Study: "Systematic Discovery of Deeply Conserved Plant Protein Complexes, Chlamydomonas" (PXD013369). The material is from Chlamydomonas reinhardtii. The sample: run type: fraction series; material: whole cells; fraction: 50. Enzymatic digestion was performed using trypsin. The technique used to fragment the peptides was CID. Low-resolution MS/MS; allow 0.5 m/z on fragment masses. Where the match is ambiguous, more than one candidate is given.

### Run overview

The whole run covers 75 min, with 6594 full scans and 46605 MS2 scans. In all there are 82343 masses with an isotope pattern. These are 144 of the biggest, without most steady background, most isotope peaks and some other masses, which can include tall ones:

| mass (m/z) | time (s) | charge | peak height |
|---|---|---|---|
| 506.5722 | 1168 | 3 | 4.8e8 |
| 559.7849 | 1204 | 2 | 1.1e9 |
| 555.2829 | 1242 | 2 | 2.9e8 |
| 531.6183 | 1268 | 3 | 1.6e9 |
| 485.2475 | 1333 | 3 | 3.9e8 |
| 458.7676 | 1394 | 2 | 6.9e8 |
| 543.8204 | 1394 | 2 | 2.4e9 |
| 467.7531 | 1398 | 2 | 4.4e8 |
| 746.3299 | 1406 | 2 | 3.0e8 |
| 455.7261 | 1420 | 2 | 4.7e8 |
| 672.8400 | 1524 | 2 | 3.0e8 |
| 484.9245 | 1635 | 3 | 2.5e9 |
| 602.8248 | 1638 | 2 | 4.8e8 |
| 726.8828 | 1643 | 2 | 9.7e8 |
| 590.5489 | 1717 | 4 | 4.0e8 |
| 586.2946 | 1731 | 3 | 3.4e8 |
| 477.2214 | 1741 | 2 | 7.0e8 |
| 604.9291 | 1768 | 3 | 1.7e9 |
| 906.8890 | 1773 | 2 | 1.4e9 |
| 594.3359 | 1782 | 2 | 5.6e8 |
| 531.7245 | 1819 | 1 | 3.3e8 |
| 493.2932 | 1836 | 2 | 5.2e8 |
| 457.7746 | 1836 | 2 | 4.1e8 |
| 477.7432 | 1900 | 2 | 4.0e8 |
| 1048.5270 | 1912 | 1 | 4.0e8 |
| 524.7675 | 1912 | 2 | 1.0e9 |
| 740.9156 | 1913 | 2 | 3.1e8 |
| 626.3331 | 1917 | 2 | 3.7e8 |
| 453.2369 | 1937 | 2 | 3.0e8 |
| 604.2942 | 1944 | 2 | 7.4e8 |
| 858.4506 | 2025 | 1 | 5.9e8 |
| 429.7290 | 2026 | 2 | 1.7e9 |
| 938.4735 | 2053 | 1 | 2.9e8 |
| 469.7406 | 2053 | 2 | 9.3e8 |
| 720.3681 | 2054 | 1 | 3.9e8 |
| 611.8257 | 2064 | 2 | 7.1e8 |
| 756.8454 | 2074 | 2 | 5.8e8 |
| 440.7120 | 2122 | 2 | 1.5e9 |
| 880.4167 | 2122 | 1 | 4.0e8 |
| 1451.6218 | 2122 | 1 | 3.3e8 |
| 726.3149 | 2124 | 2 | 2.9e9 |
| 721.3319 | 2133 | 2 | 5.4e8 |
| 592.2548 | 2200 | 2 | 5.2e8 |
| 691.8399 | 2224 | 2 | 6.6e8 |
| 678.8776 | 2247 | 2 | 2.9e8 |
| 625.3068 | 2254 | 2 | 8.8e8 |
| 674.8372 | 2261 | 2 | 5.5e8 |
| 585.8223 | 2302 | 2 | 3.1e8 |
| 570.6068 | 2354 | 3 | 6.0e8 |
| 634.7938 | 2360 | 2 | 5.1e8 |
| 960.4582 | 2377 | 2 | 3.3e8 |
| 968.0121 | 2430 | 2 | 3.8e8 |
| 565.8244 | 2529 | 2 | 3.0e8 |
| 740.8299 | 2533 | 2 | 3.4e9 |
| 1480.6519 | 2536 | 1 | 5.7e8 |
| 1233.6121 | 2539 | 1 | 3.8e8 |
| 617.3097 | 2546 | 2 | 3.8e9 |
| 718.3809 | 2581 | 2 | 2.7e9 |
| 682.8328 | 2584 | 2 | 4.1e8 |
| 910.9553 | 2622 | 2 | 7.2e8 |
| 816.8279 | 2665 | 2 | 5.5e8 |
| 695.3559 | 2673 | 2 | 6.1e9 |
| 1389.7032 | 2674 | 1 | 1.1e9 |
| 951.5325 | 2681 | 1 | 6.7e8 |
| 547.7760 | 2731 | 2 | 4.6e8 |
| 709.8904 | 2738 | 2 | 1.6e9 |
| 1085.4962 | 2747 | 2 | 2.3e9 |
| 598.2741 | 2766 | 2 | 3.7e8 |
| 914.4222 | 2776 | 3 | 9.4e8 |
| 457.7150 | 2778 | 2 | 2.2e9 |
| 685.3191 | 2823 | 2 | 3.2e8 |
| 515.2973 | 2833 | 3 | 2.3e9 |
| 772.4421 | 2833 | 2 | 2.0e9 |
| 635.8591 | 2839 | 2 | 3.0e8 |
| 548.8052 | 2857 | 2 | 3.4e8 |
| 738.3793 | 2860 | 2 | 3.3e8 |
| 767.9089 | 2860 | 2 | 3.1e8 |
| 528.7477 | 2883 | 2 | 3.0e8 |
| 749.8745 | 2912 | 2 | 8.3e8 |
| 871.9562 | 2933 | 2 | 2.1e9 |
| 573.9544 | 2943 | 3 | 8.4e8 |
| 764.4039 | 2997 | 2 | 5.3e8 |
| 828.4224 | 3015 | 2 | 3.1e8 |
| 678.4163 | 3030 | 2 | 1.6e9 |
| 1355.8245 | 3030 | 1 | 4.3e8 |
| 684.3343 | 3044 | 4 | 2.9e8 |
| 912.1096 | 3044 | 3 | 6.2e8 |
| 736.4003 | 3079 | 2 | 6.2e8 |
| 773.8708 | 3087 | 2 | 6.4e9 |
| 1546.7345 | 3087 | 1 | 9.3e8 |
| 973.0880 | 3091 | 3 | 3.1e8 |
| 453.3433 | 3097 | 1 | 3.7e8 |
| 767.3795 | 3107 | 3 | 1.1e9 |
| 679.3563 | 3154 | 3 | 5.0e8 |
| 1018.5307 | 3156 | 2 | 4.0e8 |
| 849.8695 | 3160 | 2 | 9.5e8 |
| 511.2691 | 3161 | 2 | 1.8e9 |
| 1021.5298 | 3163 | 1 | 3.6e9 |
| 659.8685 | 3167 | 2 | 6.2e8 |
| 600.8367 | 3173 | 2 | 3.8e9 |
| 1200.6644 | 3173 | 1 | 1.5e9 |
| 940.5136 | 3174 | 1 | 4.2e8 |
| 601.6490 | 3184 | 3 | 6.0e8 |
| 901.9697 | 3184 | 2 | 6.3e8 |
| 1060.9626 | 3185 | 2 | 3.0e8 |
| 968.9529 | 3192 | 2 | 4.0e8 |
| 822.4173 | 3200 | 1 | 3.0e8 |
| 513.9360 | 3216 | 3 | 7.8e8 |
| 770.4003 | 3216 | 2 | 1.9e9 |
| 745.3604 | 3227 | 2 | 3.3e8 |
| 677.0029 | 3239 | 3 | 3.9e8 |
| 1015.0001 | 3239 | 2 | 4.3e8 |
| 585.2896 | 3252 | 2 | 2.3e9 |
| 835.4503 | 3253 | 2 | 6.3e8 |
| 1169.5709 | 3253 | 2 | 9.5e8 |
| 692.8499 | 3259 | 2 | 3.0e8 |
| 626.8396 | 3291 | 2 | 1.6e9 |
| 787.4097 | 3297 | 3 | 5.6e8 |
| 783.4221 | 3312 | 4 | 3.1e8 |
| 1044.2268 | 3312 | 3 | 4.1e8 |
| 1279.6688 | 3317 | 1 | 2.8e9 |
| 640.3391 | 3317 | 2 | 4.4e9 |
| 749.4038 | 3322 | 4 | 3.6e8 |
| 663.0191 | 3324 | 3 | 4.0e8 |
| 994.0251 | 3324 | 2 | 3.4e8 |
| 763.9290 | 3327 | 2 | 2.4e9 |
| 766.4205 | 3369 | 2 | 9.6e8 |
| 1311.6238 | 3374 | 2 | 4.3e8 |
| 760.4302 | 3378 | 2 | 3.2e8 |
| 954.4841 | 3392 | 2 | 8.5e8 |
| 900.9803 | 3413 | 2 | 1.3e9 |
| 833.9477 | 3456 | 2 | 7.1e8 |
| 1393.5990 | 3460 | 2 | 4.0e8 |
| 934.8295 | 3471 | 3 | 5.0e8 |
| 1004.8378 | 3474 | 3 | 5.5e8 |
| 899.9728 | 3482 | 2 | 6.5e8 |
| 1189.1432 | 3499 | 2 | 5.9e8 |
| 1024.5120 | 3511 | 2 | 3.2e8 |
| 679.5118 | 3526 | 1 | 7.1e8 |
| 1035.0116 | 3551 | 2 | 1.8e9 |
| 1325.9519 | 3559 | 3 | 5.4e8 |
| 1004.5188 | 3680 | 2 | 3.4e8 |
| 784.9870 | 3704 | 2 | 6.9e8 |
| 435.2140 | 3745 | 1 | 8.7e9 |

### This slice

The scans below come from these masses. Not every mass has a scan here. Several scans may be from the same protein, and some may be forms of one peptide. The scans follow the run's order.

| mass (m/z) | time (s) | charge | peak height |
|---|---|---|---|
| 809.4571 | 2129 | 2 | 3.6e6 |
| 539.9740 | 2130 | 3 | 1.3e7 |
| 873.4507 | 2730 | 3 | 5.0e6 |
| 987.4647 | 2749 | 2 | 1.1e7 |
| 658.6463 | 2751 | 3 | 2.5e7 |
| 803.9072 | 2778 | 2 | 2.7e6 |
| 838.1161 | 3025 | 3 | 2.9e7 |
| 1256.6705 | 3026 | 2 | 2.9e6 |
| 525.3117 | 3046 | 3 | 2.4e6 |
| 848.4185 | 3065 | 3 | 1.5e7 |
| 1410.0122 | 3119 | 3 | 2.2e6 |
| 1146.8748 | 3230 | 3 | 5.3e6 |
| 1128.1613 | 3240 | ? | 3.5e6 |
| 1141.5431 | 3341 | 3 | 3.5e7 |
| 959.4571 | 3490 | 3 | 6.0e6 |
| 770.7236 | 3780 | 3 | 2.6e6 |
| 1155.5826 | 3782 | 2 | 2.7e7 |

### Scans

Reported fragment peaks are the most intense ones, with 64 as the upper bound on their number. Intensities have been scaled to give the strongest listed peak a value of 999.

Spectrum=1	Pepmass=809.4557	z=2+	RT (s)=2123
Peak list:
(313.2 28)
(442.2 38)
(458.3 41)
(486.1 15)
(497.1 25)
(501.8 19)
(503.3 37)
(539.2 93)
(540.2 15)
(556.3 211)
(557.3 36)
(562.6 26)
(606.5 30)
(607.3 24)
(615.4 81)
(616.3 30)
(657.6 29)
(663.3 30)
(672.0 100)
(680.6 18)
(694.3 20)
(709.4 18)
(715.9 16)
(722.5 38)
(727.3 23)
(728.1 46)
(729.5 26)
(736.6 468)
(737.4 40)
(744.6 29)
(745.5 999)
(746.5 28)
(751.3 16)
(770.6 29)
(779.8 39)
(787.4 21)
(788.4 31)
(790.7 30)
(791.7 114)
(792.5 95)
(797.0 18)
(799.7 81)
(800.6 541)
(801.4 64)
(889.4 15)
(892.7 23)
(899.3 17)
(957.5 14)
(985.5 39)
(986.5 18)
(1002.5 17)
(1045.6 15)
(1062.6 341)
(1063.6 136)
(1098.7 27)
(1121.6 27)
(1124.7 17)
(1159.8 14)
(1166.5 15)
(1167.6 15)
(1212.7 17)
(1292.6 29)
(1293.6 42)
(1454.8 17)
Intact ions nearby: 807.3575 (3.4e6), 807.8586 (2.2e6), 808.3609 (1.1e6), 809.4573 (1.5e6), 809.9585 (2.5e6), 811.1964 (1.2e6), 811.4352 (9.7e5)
Matched peaks: 313.2 is b2 | 503.3 is y4 | 539.2 is b4-NH3 | 540.2 is b4-NH3 13C | 556.3 is b4 | 557.3 is b4 13C | 615.4 is b10(2+) | 672.0 is b11(2+) | 729.5 is y6 | 736.6 is b12(2+) | 800.6 is prec-H2O(2+) | 889.4 is b7 | 892.7 is y7 | 985.5 is b8-NH3 | 986.5 is b8-NH3 13C | 1002.5 is b8 | 1062.6 is y9 | 1063.6 is y9 13C | 1098.7 is b9-NH3
Proposed sequence: RRQDGIYIINLEK (prob. 99%)
From: Small ribosomal subunit protein uS2 (CHLREDRAFT_126059, A8IB25)

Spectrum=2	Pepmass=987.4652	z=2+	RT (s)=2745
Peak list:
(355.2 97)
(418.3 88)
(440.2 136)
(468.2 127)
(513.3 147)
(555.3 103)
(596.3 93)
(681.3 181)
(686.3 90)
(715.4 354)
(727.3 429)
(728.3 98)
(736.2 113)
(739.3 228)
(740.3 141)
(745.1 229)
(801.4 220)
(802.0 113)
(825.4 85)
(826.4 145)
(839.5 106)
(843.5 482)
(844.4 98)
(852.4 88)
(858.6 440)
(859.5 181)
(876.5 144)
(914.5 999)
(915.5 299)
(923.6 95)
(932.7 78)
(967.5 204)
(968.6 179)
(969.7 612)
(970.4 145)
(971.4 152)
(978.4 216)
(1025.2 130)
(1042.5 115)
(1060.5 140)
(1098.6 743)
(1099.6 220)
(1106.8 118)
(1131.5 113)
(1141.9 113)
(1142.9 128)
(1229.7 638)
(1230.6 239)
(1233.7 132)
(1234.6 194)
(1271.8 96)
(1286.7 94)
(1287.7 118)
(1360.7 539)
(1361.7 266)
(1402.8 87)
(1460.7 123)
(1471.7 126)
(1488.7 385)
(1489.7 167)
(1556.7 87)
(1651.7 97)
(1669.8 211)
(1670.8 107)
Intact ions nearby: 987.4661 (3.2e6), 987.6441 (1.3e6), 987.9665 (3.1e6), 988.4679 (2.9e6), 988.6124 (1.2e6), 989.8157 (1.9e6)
Matched peaks: 355.2 is b3-H2O | 418.3 is y4 | 468.2 is b4-H2O | 555.3 is y5 | 596.3 is b5-H2O | 715.4 is y6 | 727.3 is b6-H2O | 745.1 is y13(2+) | 801.4 is y14(2+) | 825.4 is y7-H2O | 826.4 is y7-NH3 | 843.5 is y7 | 844.4 is y7 13C | 876.5 is b7 | 914.5 is y8 | 915.5 is y8 13C | 967.5 is y9-H2O | 971.4 is b8-H2O | 978.4 is prec-H2O(2+) | 1042.5 is b9-H2O | 1060.5 is b9 | 1098.6 is y10 | 1099.6 is y10 13C | 1131.5 is b10 | 1229.7 is y11 | 1230.6 is y11 13C | 1360.7 is y12 | 1361.7 is y12 13C | 1471.7 is y13-NH3 | 1488.7 is y13 | 1489.7 is y13 13C | 1556.7 is b13 | 1651.7 is b14-H2O | 1669.8 is b14 | 1670.8 is b14 13C
Proposed sequence: EQDIQMMLAAQC(+57.02)HLGTK (prob. 99%)
From: Small ribosomal subunit protein uS2 (CHLREDRAFT_126059, A8IB25)

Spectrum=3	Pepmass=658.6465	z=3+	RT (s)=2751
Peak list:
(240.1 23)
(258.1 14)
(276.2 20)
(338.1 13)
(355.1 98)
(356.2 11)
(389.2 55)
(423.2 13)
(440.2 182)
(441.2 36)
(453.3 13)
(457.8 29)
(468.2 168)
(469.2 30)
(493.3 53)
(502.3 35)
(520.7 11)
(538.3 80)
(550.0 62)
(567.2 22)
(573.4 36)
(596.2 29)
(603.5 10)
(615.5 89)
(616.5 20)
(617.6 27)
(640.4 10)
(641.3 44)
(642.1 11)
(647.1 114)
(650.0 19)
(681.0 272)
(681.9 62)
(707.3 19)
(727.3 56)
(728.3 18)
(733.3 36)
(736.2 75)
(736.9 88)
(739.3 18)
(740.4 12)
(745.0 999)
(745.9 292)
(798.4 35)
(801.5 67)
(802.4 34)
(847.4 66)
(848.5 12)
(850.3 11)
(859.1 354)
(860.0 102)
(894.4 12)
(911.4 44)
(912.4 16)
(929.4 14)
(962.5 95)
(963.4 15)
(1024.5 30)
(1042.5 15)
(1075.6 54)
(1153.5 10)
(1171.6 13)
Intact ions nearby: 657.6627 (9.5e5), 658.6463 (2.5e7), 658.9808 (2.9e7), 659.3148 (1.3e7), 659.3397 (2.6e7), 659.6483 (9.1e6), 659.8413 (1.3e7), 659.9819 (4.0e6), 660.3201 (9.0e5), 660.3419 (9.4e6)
Matched peaks: 240.1 is b2-H2O | 355.1 is b3-H2O | 356.2 is b3-H2O 13C | 457.8 is y8(2+) | 468.2 is b4-H2O | 493.3 is y9(2+) | 538.3 is y5-NH3 | 550.0 is y10(2+) | 596.2 is b5-H2O | 615.5 is y11(2+) | 681.0 is y12(2+) | 727.3 is b6-H2O | 728.3 is b6-H2O 13C | 745.0 is y13(2+) | 801.5 is y14(2+) | 859.1 is y15(2+)
Proposed sequence: EQDIQMMLAAQC(+57.02)HLGTK (prob. 90%)
From: Small ribosomal subunit protein uS2 (CHLREDRAFT_126059, A8IB25)

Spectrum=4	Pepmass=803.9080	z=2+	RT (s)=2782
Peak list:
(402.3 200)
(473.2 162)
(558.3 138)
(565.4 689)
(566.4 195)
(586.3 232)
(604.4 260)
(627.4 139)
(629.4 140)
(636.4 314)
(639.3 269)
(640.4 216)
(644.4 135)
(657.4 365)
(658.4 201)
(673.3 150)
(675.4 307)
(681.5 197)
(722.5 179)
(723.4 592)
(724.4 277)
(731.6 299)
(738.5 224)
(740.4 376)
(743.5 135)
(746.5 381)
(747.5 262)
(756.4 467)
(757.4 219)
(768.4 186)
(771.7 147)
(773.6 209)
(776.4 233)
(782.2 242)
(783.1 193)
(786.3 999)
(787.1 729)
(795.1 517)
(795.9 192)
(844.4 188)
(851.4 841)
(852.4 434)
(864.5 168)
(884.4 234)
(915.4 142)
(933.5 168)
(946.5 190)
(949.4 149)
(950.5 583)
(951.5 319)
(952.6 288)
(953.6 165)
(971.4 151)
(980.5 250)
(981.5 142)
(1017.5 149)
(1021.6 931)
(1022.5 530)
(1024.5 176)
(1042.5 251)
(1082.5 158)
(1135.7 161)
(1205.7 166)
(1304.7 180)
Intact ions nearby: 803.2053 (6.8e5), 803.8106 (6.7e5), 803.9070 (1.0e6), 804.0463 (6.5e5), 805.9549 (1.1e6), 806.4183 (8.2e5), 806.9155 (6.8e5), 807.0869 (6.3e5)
Matched peaks: 402.3 is y3 | 473.2 is b4 | 558.3 is a5 | 565.4 is y4 | 566.4 is y4 13C | 586.3 is b5 | 629.4 is a6 | 636.4 is y5 | 639.3 is b6-H2O | 657.4 is b6 | 658.4 is b6 13C | 723.4 is y6 | 724.4 is y6 13C | 738.5 is b7-H2O | 756.4 is b7 | 757.4 is b7 13C | 795.1 is prec-H2O(2+) | 851.4 is y7 | 852.4 is y7 13C | 884.4 is b8 | 933.5 is y8-NH3 | 950.5 is y8 | 951.5 is y8 13C | 971.4 is b9 | 1021.6 is y9 | 1022.5 is y9 13C | 1024.5 is b10-H2O | 1042.5 is b10 | 1205.7 is b11 | 1304.7 is b12
Proposed sequence: EDLDIAVQSAYVQR (prob. 99%)
From: Uncharacterized protein (CHLRE_14g625750v5, A0A2K3CYB4)

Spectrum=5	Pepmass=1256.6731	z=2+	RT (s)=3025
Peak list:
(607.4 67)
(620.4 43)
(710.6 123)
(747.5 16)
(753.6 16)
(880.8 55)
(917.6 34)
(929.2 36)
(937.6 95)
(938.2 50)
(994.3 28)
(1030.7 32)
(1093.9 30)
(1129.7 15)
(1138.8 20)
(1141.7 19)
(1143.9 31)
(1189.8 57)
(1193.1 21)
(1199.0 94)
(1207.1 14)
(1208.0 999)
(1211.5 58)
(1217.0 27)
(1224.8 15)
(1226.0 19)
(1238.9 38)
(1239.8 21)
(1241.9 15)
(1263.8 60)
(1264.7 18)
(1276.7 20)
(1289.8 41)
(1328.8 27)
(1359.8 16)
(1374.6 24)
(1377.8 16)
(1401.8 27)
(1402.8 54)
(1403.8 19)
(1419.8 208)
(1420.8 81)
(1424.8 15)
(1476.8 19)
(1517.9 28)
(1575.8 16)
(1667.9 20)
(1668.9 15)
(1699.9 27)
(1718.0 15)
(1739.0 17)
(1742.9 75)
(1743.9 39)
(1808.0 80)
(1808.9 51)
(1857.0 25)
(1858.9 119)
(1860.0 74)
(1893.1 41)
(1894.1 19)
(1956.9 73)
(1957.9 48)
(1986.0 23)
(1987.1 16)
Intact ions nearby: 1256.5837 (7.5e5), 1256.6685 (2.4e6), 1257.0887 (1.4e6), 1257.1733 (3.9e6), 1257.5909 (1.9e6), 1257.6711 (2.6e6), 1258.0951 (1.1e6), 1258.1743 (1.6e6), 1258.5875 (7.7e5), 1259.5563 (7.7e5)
Matched peaks: 620.4 is y5 | 710.6 is y12(2+) | 880.8 is y15(2+) | 917.6 is y8-NH3 | 937.6 is y16(2+) | 1030.7 is y9-NH3 | 1143.9 is y20(2+) | 1189.8 is b11-NH3 | 1289.8 is y11-NH3 | 1401.8 is y12-H2O | 1402.8 is y12-NH3 | 1403.8 is y12-NH3 13C | 1419.8 is y12 | 1420.8 is y12 13C | 1517.9 is y13-NH3 | 1742.9 is y15-NH3 | 1743.9 is y15-NH3 13C | 1857.0 is y16-NH3 | 1893.1 is b17 | 1894.1 is b17 13C | 1986.0 is y17-NH3 | 1987.1 is y17-NH3 13C
Proposed sequence: IIVAIENPQDIC(+57.02)VLSARPYGQR (prob. 90%)
From: Small ribosomal subunit protein uS2 (CHLREDRAFT_126059, A8IB25)

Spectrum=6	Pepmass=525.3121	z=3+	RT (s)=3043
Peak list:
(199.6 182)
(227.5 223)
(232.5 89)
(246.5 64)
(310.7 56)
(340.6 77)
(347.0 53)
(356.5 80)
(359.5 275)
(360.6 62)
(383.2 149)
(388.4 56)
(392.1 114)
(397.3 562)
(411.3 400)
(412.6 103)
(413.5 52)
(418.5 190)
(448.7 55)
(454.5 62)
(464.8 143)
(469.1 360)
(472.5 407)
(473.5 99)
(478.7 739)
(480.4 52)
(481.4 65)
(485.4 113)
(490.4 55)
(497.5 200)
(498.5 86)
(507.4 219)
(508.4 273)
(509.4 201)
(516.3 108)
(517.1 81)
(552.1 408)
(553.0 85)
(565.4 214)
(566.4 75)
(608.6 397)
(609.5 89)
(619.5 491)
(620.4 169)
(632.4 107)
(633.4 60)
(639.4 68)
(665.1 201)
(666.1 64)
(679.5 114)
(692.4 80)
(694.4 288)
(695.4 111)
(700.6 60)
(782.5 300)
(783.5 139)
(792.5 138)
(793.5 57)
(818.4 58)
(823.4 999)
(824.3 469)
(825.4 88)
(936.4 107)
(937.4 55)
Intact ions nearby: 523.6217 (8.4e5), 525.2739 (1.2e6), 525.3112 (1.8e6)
Matched peaks: 227.5 is b7(3+) | 340.6 is b7(2+) | 359.5 is y3 | 360.6 is y3 13C | 392.1 is y6(2+) | 448.7 is y7(2+) | 454.5 is y4-H2O | 472.5 is y4 | 473.5 is y4 13C | 478.7 is b9(2+) | 552.1 is b10(2+) | 608.6 is b11(2+) | 619.5 is y5 | 620.4 is y5 13C | 665.1 is b12(2+) | 679.5 is b7 | 700.6 is b13(2+) | 782.5 is y6 | 783.5 is y6 13C | 792.5 is b8 | 793.5 is b8 13C
Proposed sequence: GKHSIGVLYFLLAR (prob. 99%)
From: Small ribosomal subunit protein uS2 (CHLREDRAFT_126059, A8IB25)

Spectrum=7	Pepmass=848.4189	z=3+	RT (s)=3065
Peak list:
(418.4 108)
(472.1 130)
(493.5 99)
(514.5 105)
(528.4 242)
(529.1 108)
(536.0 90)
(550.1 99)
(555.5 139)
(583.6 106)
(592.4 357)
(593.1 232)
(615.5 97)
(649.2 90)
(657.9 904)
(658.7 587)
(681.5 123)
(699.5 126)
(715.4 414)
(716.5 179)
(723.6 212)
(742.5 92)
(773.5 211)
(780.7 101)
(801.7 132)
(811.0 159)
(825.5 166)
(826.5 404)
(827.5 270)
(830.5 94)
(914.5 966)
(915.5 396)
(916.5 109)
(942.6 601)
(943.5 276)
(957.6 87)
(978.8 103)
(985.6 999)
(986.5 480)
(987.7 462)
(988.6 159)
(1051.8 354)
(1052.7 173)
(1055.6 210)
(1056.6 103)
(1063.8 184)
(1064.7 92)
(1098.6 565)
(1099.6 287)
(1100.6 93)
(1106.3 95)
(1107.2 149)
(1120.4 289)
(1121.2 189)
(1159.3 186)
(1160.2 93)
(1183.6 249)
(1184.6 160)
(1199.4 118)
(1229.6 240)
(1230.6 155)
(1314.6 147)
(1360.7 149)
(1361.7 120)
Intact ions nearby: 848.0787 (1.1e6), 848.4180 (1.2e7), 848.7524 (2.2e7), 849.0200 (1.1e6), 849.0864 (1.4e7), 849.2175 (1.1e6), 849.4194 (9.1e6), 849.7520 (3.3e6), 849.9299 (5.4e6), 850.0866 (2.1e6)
Against scan 3, this peptide measures about 569.32 Da heavier. Recurring here: scan 3's y9(2+), y10(2+), y11(2+) and y14(2+).
Matched peaks: 418.4 is y4 | 472.1 is b8(2+) | 493.5 is y9(2+) | 528.4 is b9(2+) | 550.1 is y10(2+) | 555.5 is y5 | 592.4 is b10(2+) | 615.5 is y11(2+) | 657.9 is b11(2+) | 658.7 is y17(3+) | 699.5 is b6 | 715.4 is y6 | 716.5 is y6 13C | 723.6 is b12(2+) | 801.7 is y14(2+) | 825.5 is y7-H2O | 826.5 is y7-NH3 | 914.5 is y8 | 915.5 is y8 13C | 942.6 is b8 | 943.5 is b8 13C | 985.6 is y9 | 986.5 is y9 13C | 1051.8 is y18(2+) | 1055.6 is b9 | 1056.6 is b9 13C | 1063.8 is b18(2+) | 1098.6 is y10 | 1099.6 is y10 13C | 1120.4 is b19(2+) | 1159.3 is y20(2+) | 1183.6 is b10 | 1184.6 is b10 13C | 1199.4 is b21(2+) | 1229.6 is y11 | 1230.6 is y11 13C | 1314.6 is b11 | 1360.7 is y12 | 1361.7 is y12 13C
Proposed sequence: (+42.01)-ALSQKEQDIQMMLAAQC(+57.02)HLGTK (prob. 99%)
From: Small ribosomal subunit protein uS2 (CHLREDRAFT_126059, A8IB25)

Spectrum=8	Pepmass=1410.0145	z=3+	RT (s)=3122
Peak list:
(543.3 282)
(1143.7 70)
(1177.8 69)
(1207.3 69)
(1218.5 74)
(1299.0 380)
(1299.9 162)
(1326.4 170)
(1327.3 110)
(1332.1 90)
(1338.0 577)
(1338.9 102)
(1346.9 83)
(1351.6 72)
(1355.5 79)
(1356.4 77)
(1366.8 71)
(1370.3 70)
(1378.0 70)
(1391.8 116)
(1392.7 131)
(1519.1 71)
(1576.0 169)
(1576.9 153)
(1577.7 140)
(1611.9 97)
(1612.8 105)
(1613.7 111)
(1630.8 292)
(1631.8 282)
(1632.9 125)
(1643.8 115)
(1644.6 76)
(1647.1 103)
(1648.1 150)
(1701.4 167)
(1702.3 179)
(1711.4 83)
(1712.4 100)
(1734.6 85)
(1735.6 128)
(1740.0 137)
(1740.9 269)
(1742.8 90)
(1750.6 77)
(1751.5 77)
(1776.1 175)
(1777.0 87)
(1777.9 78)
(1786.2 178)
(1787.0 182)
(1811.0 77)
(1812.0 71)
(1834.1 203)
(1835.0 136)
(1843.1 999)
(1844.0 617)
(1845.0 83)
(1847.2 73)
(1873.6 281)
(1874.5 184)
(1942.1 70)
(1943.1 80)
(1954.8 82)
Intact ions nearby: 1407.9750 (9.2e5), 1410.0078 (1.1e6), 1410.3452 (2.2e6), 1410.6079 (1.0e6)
Matched peaks: 543.3 is y5 | 1177.8 is y11 | 1218.5 is b21(2+) | 1299.0 is y24(2+) | 1338.0 is y36(3+) | 1391.8 is y13 | 1576.0 is y15 | 1576.9 is y15 13C | 1643.8 is b29(2+) | 1647.1 is y30(2+) | 1701.4 is b30(2+) | 1711.4 is y31(2+) | 1786.2 is b32(2+) | 1834.1 is b33-H2O(2+) | 1843.1 is b33(2+) | 1873.6 is y34(2+)
Proposed sequence: TDHQPVKESSYMN(+0.98)IPTIAFC(+57.02)DTDSPLTHVDVAIPANNK as its M+1 isotope (prob. 90%)
From: Small ribosomal subunit protein uS2 (CHLREDRAFT_126059, A8IB25)

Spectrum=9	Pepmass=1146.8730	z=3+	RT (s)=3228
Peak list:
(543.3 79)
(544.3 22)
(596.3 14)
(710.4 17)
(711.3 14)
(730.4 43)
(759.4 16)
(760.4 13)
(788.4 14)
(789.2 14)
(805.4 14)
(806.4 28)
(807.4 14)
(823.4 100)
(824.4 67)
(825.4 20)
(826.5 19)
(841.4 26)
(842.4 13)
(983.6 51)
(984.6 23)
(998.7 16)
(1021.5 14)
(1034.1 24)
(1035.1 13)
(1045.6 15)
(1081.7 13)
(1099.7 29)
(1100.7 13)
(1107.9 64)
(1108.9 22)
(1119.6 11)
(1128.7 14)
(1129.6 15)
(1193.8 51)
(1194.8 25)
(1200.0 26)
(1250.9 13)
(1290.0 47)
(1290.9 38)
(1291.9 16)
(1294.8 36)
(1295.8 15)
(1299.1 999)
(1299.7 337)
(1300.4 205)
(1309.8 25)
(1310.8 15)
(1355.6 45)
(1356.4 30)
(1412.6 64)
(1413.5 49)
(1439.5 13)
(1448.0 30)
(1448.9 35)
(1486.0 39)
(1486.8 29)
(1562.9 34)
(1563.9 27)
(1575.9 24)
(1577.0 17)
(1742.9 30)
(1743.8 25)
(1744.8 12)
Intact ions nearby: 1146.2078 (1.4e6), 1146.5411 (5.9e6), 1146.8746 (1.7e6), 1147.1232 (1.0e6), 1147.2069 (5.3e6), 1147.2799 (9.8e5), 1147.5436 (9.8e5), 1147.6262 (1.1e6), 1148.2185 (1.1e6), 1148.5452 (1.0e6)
Matched peaks: 543.3 is y5 | 544.3 is y5 13C | 823.4 is b7-H2O or b14(2+) | 841.4 is b7 | 842.4 is b7 13C | 1034.1 is y19(2+) | 1299.1 is y24(2+) | 1448.0 is b26(2+) | 1486.0 is y27(2+) | 1575.9 is y15 | 1577.0 is y15 13C
Proposed sequence: ESSYM(+15.99)NIPTIAFC(+57.02)DTDSPLTHVDVAIPANNK as its M+2 isotope (prob. 60%); alternatively ESSYM(+15.99)N(+0.98)IPTIAFC(+57.02)DTDSPLTHVDVAIPANNK as its M+1 isotope (prob. 20%)
From: Small ribosomal subunit protein uS2 (CHLREDRAFT_126059, A8IB25), if the peptide is right

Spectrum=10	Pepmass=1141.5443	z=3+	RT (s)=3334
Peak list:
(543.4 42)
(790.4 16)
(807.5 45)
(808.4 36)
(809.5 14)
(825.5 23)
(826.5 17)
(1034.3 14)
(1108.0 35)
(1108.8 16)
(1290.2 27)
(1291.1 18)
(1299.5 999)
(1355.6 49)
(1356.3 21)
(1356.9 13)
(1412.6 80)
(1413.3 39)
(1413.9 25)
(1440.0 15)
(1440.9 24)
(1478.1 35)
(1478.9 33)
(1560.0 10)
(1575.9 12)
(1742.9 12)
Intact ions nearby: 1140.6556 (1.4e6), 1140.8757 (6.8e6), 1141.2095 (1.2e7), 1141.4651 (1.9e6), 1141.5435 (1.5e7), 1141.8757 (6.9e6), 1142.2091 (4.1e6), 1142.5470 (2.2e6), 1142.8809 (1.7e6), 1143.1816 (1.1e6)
Matched peaks: 543.4 is y5 | 807.5 is b7-H2O | 825.5 is b7 | 1108.0 is y20(2+) | 1355.6 is y25(2+) | 1412.6 is y26(2+) | 1478.1 is y27(2+) | 1575.9 is y15
Proposed sequence: ESSYMNIPTIAFC(+57.02)DTDSPLTHVDVAIPANNK as its M+2 isotope (prob. 75%); alternatively ESSYMNIPTIAFC(+57.02)DTDSPLTHVDVAIPANN(+0.98)K as its M+1 isotope (prob. 5%); alternatively ESSYMNIPTIAFC(+57.02)DTDSPLTHVDVAIPAN(+0.98)NK as its M+1 isotope (prob. 5%)
From: Small ribosomal subunit protein uS2 (CHLREDRAFT_126059, A8IB25)

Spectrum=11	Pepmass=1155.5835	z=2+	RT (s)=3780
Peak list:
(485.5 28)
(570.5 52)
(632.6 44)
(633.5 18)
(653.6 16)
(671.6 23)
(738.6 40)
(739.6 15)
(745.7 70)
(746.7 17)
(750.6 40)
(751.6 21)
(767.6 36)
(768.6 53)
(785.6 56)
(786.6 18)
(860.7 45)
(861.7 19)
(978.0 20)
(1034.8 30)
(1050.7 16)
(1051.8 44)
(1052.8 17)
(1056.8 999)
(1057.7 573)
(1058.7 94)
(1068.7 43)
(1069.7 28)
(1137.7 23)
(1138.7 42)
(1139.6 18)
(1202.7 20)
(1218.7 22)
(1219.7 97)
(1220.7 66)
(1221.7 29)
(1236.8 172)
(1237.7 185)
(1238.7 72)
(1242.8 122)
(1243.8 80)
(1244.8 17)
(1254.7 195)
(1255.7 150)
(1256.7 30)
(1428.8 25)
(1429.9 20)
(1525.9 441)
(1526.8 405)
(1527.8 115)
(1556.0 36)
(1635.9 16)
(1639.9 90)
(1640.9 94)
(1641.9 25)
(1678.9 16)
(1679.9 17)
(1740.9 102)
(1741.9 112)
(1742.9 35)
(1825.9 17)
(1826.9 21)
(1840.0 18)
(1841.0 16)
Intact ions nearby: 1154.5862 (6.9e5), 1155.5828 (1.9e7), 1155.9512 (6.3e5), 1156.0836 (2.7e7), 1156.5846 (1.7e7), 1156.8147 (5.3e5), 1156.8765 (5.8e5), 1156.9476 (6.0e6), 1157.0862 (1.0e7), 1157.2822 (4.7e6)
Matched peaks: 485.5 is y3 | 570.5 is b5 | 632.6 is y4 | 633.5 is y4 13C | 671.6 is b6 | 745.7 is y5 | 746.7 is y5 13C | 767.6 is b7-H2O | 768.6 is b7-NH3 | 785.6 is b7 | 786.6 is b7 13C | 860.7 is y6 | 861.7 is y6 13C | 1050.7 is b9-H2O | 1051.8 is b9-NH3 | 1052.8 is b9-NH3 13C | 1056.8 is y8 | 1057.7 is y8 13C | 1068.7 is b9 | 1069.7 is b9 13C | 1236.8 is b11-H2O | 1237.7 is b11-NH3 | 1238.7 is b11-NH3 13C | 1242.8 is y10 | 1243.8 is y10 13C | 1254.7 is b11 | 1255.7 is b11 13C | 1428.8 is y11 | 1429.9 is y11 13C | 1525.9 is y12 | 1526.8 is y12 13C | 1639.9 is y13 | 1640.9 is y13 13C | 1740.9 is y14 | 1741.9 is y14 13C
Proposed sequence: DQINVTNPWSVPVDLFFYR (prob. 99%)
From: Small ribosomal subunit protein uS2 (CHLREDRAFT_126059, A8IB25)

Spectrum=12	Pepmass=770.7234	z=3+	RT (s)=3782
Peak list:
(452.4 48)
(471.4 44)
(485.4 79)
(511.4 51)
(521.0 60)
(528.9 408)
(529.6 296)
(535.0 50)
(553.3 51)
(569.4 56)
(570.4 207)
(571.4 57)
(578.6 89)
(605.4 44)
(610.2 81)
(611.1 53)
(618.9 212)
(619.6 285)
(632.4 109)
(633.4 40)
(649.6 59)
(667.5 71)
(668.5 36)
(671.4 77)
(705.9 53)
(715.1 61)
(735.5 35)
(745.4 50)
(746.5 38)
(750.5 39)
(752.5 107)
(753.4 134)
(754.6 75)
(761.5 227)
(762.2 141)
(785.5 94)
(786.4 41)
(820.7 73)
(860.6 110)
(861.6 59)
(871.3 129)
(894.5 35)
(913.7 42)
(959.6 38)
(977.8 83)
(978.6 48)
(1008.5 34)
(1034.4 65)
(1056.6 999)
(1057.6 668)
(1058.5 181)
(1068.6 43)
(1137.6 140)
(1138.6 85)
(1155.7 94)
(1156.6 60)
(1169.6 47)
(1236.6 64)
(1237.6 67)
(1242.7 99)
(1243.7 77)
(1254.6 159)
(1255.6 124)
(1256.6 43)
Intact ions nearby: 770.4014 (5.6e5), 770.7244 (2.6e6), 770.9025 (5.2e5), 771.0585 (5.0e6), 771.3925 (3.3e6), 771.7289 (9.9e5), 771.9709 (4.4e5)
Same neutral mass as scan 11, at another charge and at about the same time. The peaks in common include that scan's b7, b11, y3, y4, y5, y6, y8 and y10.
Matched peaks: 471.4 is b4 | 485.4 is y3 | 528.9 is y8(2+) | 553.3 is b5-NH3 | 570.4 is b5 | 571.4 is b5 13C | 578.6 is y9(2+) or b10(2+) | 618.9 is b11-H2O(2+) | 632.4 is y4 | 633.4 is y4 13C | 667.5 is b12-H2O(2+) | 671.4 is b6 | 715.1 is y11(2+) | 745.4 is y5 | 785.5 is b7 | 786.4 is b7 13C | 860.6 is y6 | 861.6 is y6 13C | 871.3 is y14(2+) | 913.7 is b16(2+) | 959.6 is y7 | 977.8 is y16(2+) | 1056.6 is y8 | 1057.6 is y8 13C | 1155.7 is y9 or b10 | 1236.6 is b11-H2O | 1237.6 is b11-NH3 | 1242.7 is y10 | 1243.7 is y10 13C | 1254.6 is b11 | 1255.6 is b11 13C
Proposed sequence: DQINVTNPWSVPVDLFFYR (prob. 99%)
From: Small ribosomal subunit protein uS2 (CHLREDRAFT_126059, A8IB25)

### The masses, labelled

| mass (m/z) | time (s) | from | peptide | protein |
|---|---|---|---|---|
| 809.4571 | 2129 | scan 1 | RRQDGIYIINLEK | CHLREDRAFT_126059 |
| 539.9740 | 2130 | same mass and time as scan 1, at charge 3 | RRQDGIYIINLEK | CHLREDRAFT_126059 |
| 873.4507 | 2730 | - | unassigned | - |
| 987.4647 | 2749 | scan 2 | EQDIQMMLAAQC(+57.02)HLGTK | CHLREDRAFT_126059 |
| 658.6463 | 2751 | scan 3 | EQDIQMMLAAQC(+57.02)HLGTK | CHLREDRAFT_126059 |
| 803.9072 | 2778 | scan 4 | EDLDIAVQSAYVQR | Uncharacterized protein (A0A2K3CYB4) |
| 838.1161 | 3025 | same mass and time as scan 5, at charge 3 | IIVAIENPQDIC(+57.02)VLSARPYGQR | CHLREDRAFT_126059 |
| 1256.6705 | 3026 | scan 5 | IIVAIENPQDIC(+57.02)VLSARPYGQR | CHLREDRAFT_126059 |
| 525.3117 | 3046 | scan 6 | GKHSIGVLYFLLAR | CHLREDRAFT_126059 |
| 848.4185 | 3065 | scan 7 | (+42.01)-ALSQKEQDIQMMLAAQC(+57.02)HLGTK | CHLREDRAFT_126059 |
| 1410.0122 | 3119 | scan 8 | TDHQPVKESSYMN(+0.98)IPTIAFC(+57.02)DTDSPLTHVDVAIPANNK as its M+1 isotope | CHLREDRAFT_126059 |
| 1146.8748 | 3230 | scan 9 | ESSYM(+15.99)NIPTIAFC(+57.02)DTDSPLTHVDVAIPANNK as its M+2 isotope (uncertain) | CHLREDRAFT_126059, if the peptide is right |
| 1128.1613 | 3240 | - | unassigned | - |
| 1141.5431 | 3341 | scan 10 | ESSYMNIPTIAFC(+57.02)DTDSPLTHVDVAIPANNK as its M+2 isotope (uncertain) | CHLREDRAFT_126059 |
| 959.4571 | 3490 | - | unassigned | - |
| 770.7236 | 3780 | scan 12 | DQINVTNPWSVPVDLFFYR | CHLREDRAFT_126059 |
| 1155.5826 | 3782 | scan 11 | DQINVTNPWSVPVDLFFYR | CHLREDRAFT_126059 |

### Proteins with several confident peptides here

- Scans 1, 2, 3, 5, 6, 7, 8, 10, 11 and 12: 8 peptides of Small ribosomal subunit protein uS2 (CHLREDRAFT_126059, A8IB25). These scans cover residues 2-23, 36-48, 59-80, 124-175 and 182-200 of its 279 residues. Scan 9 may belong here too.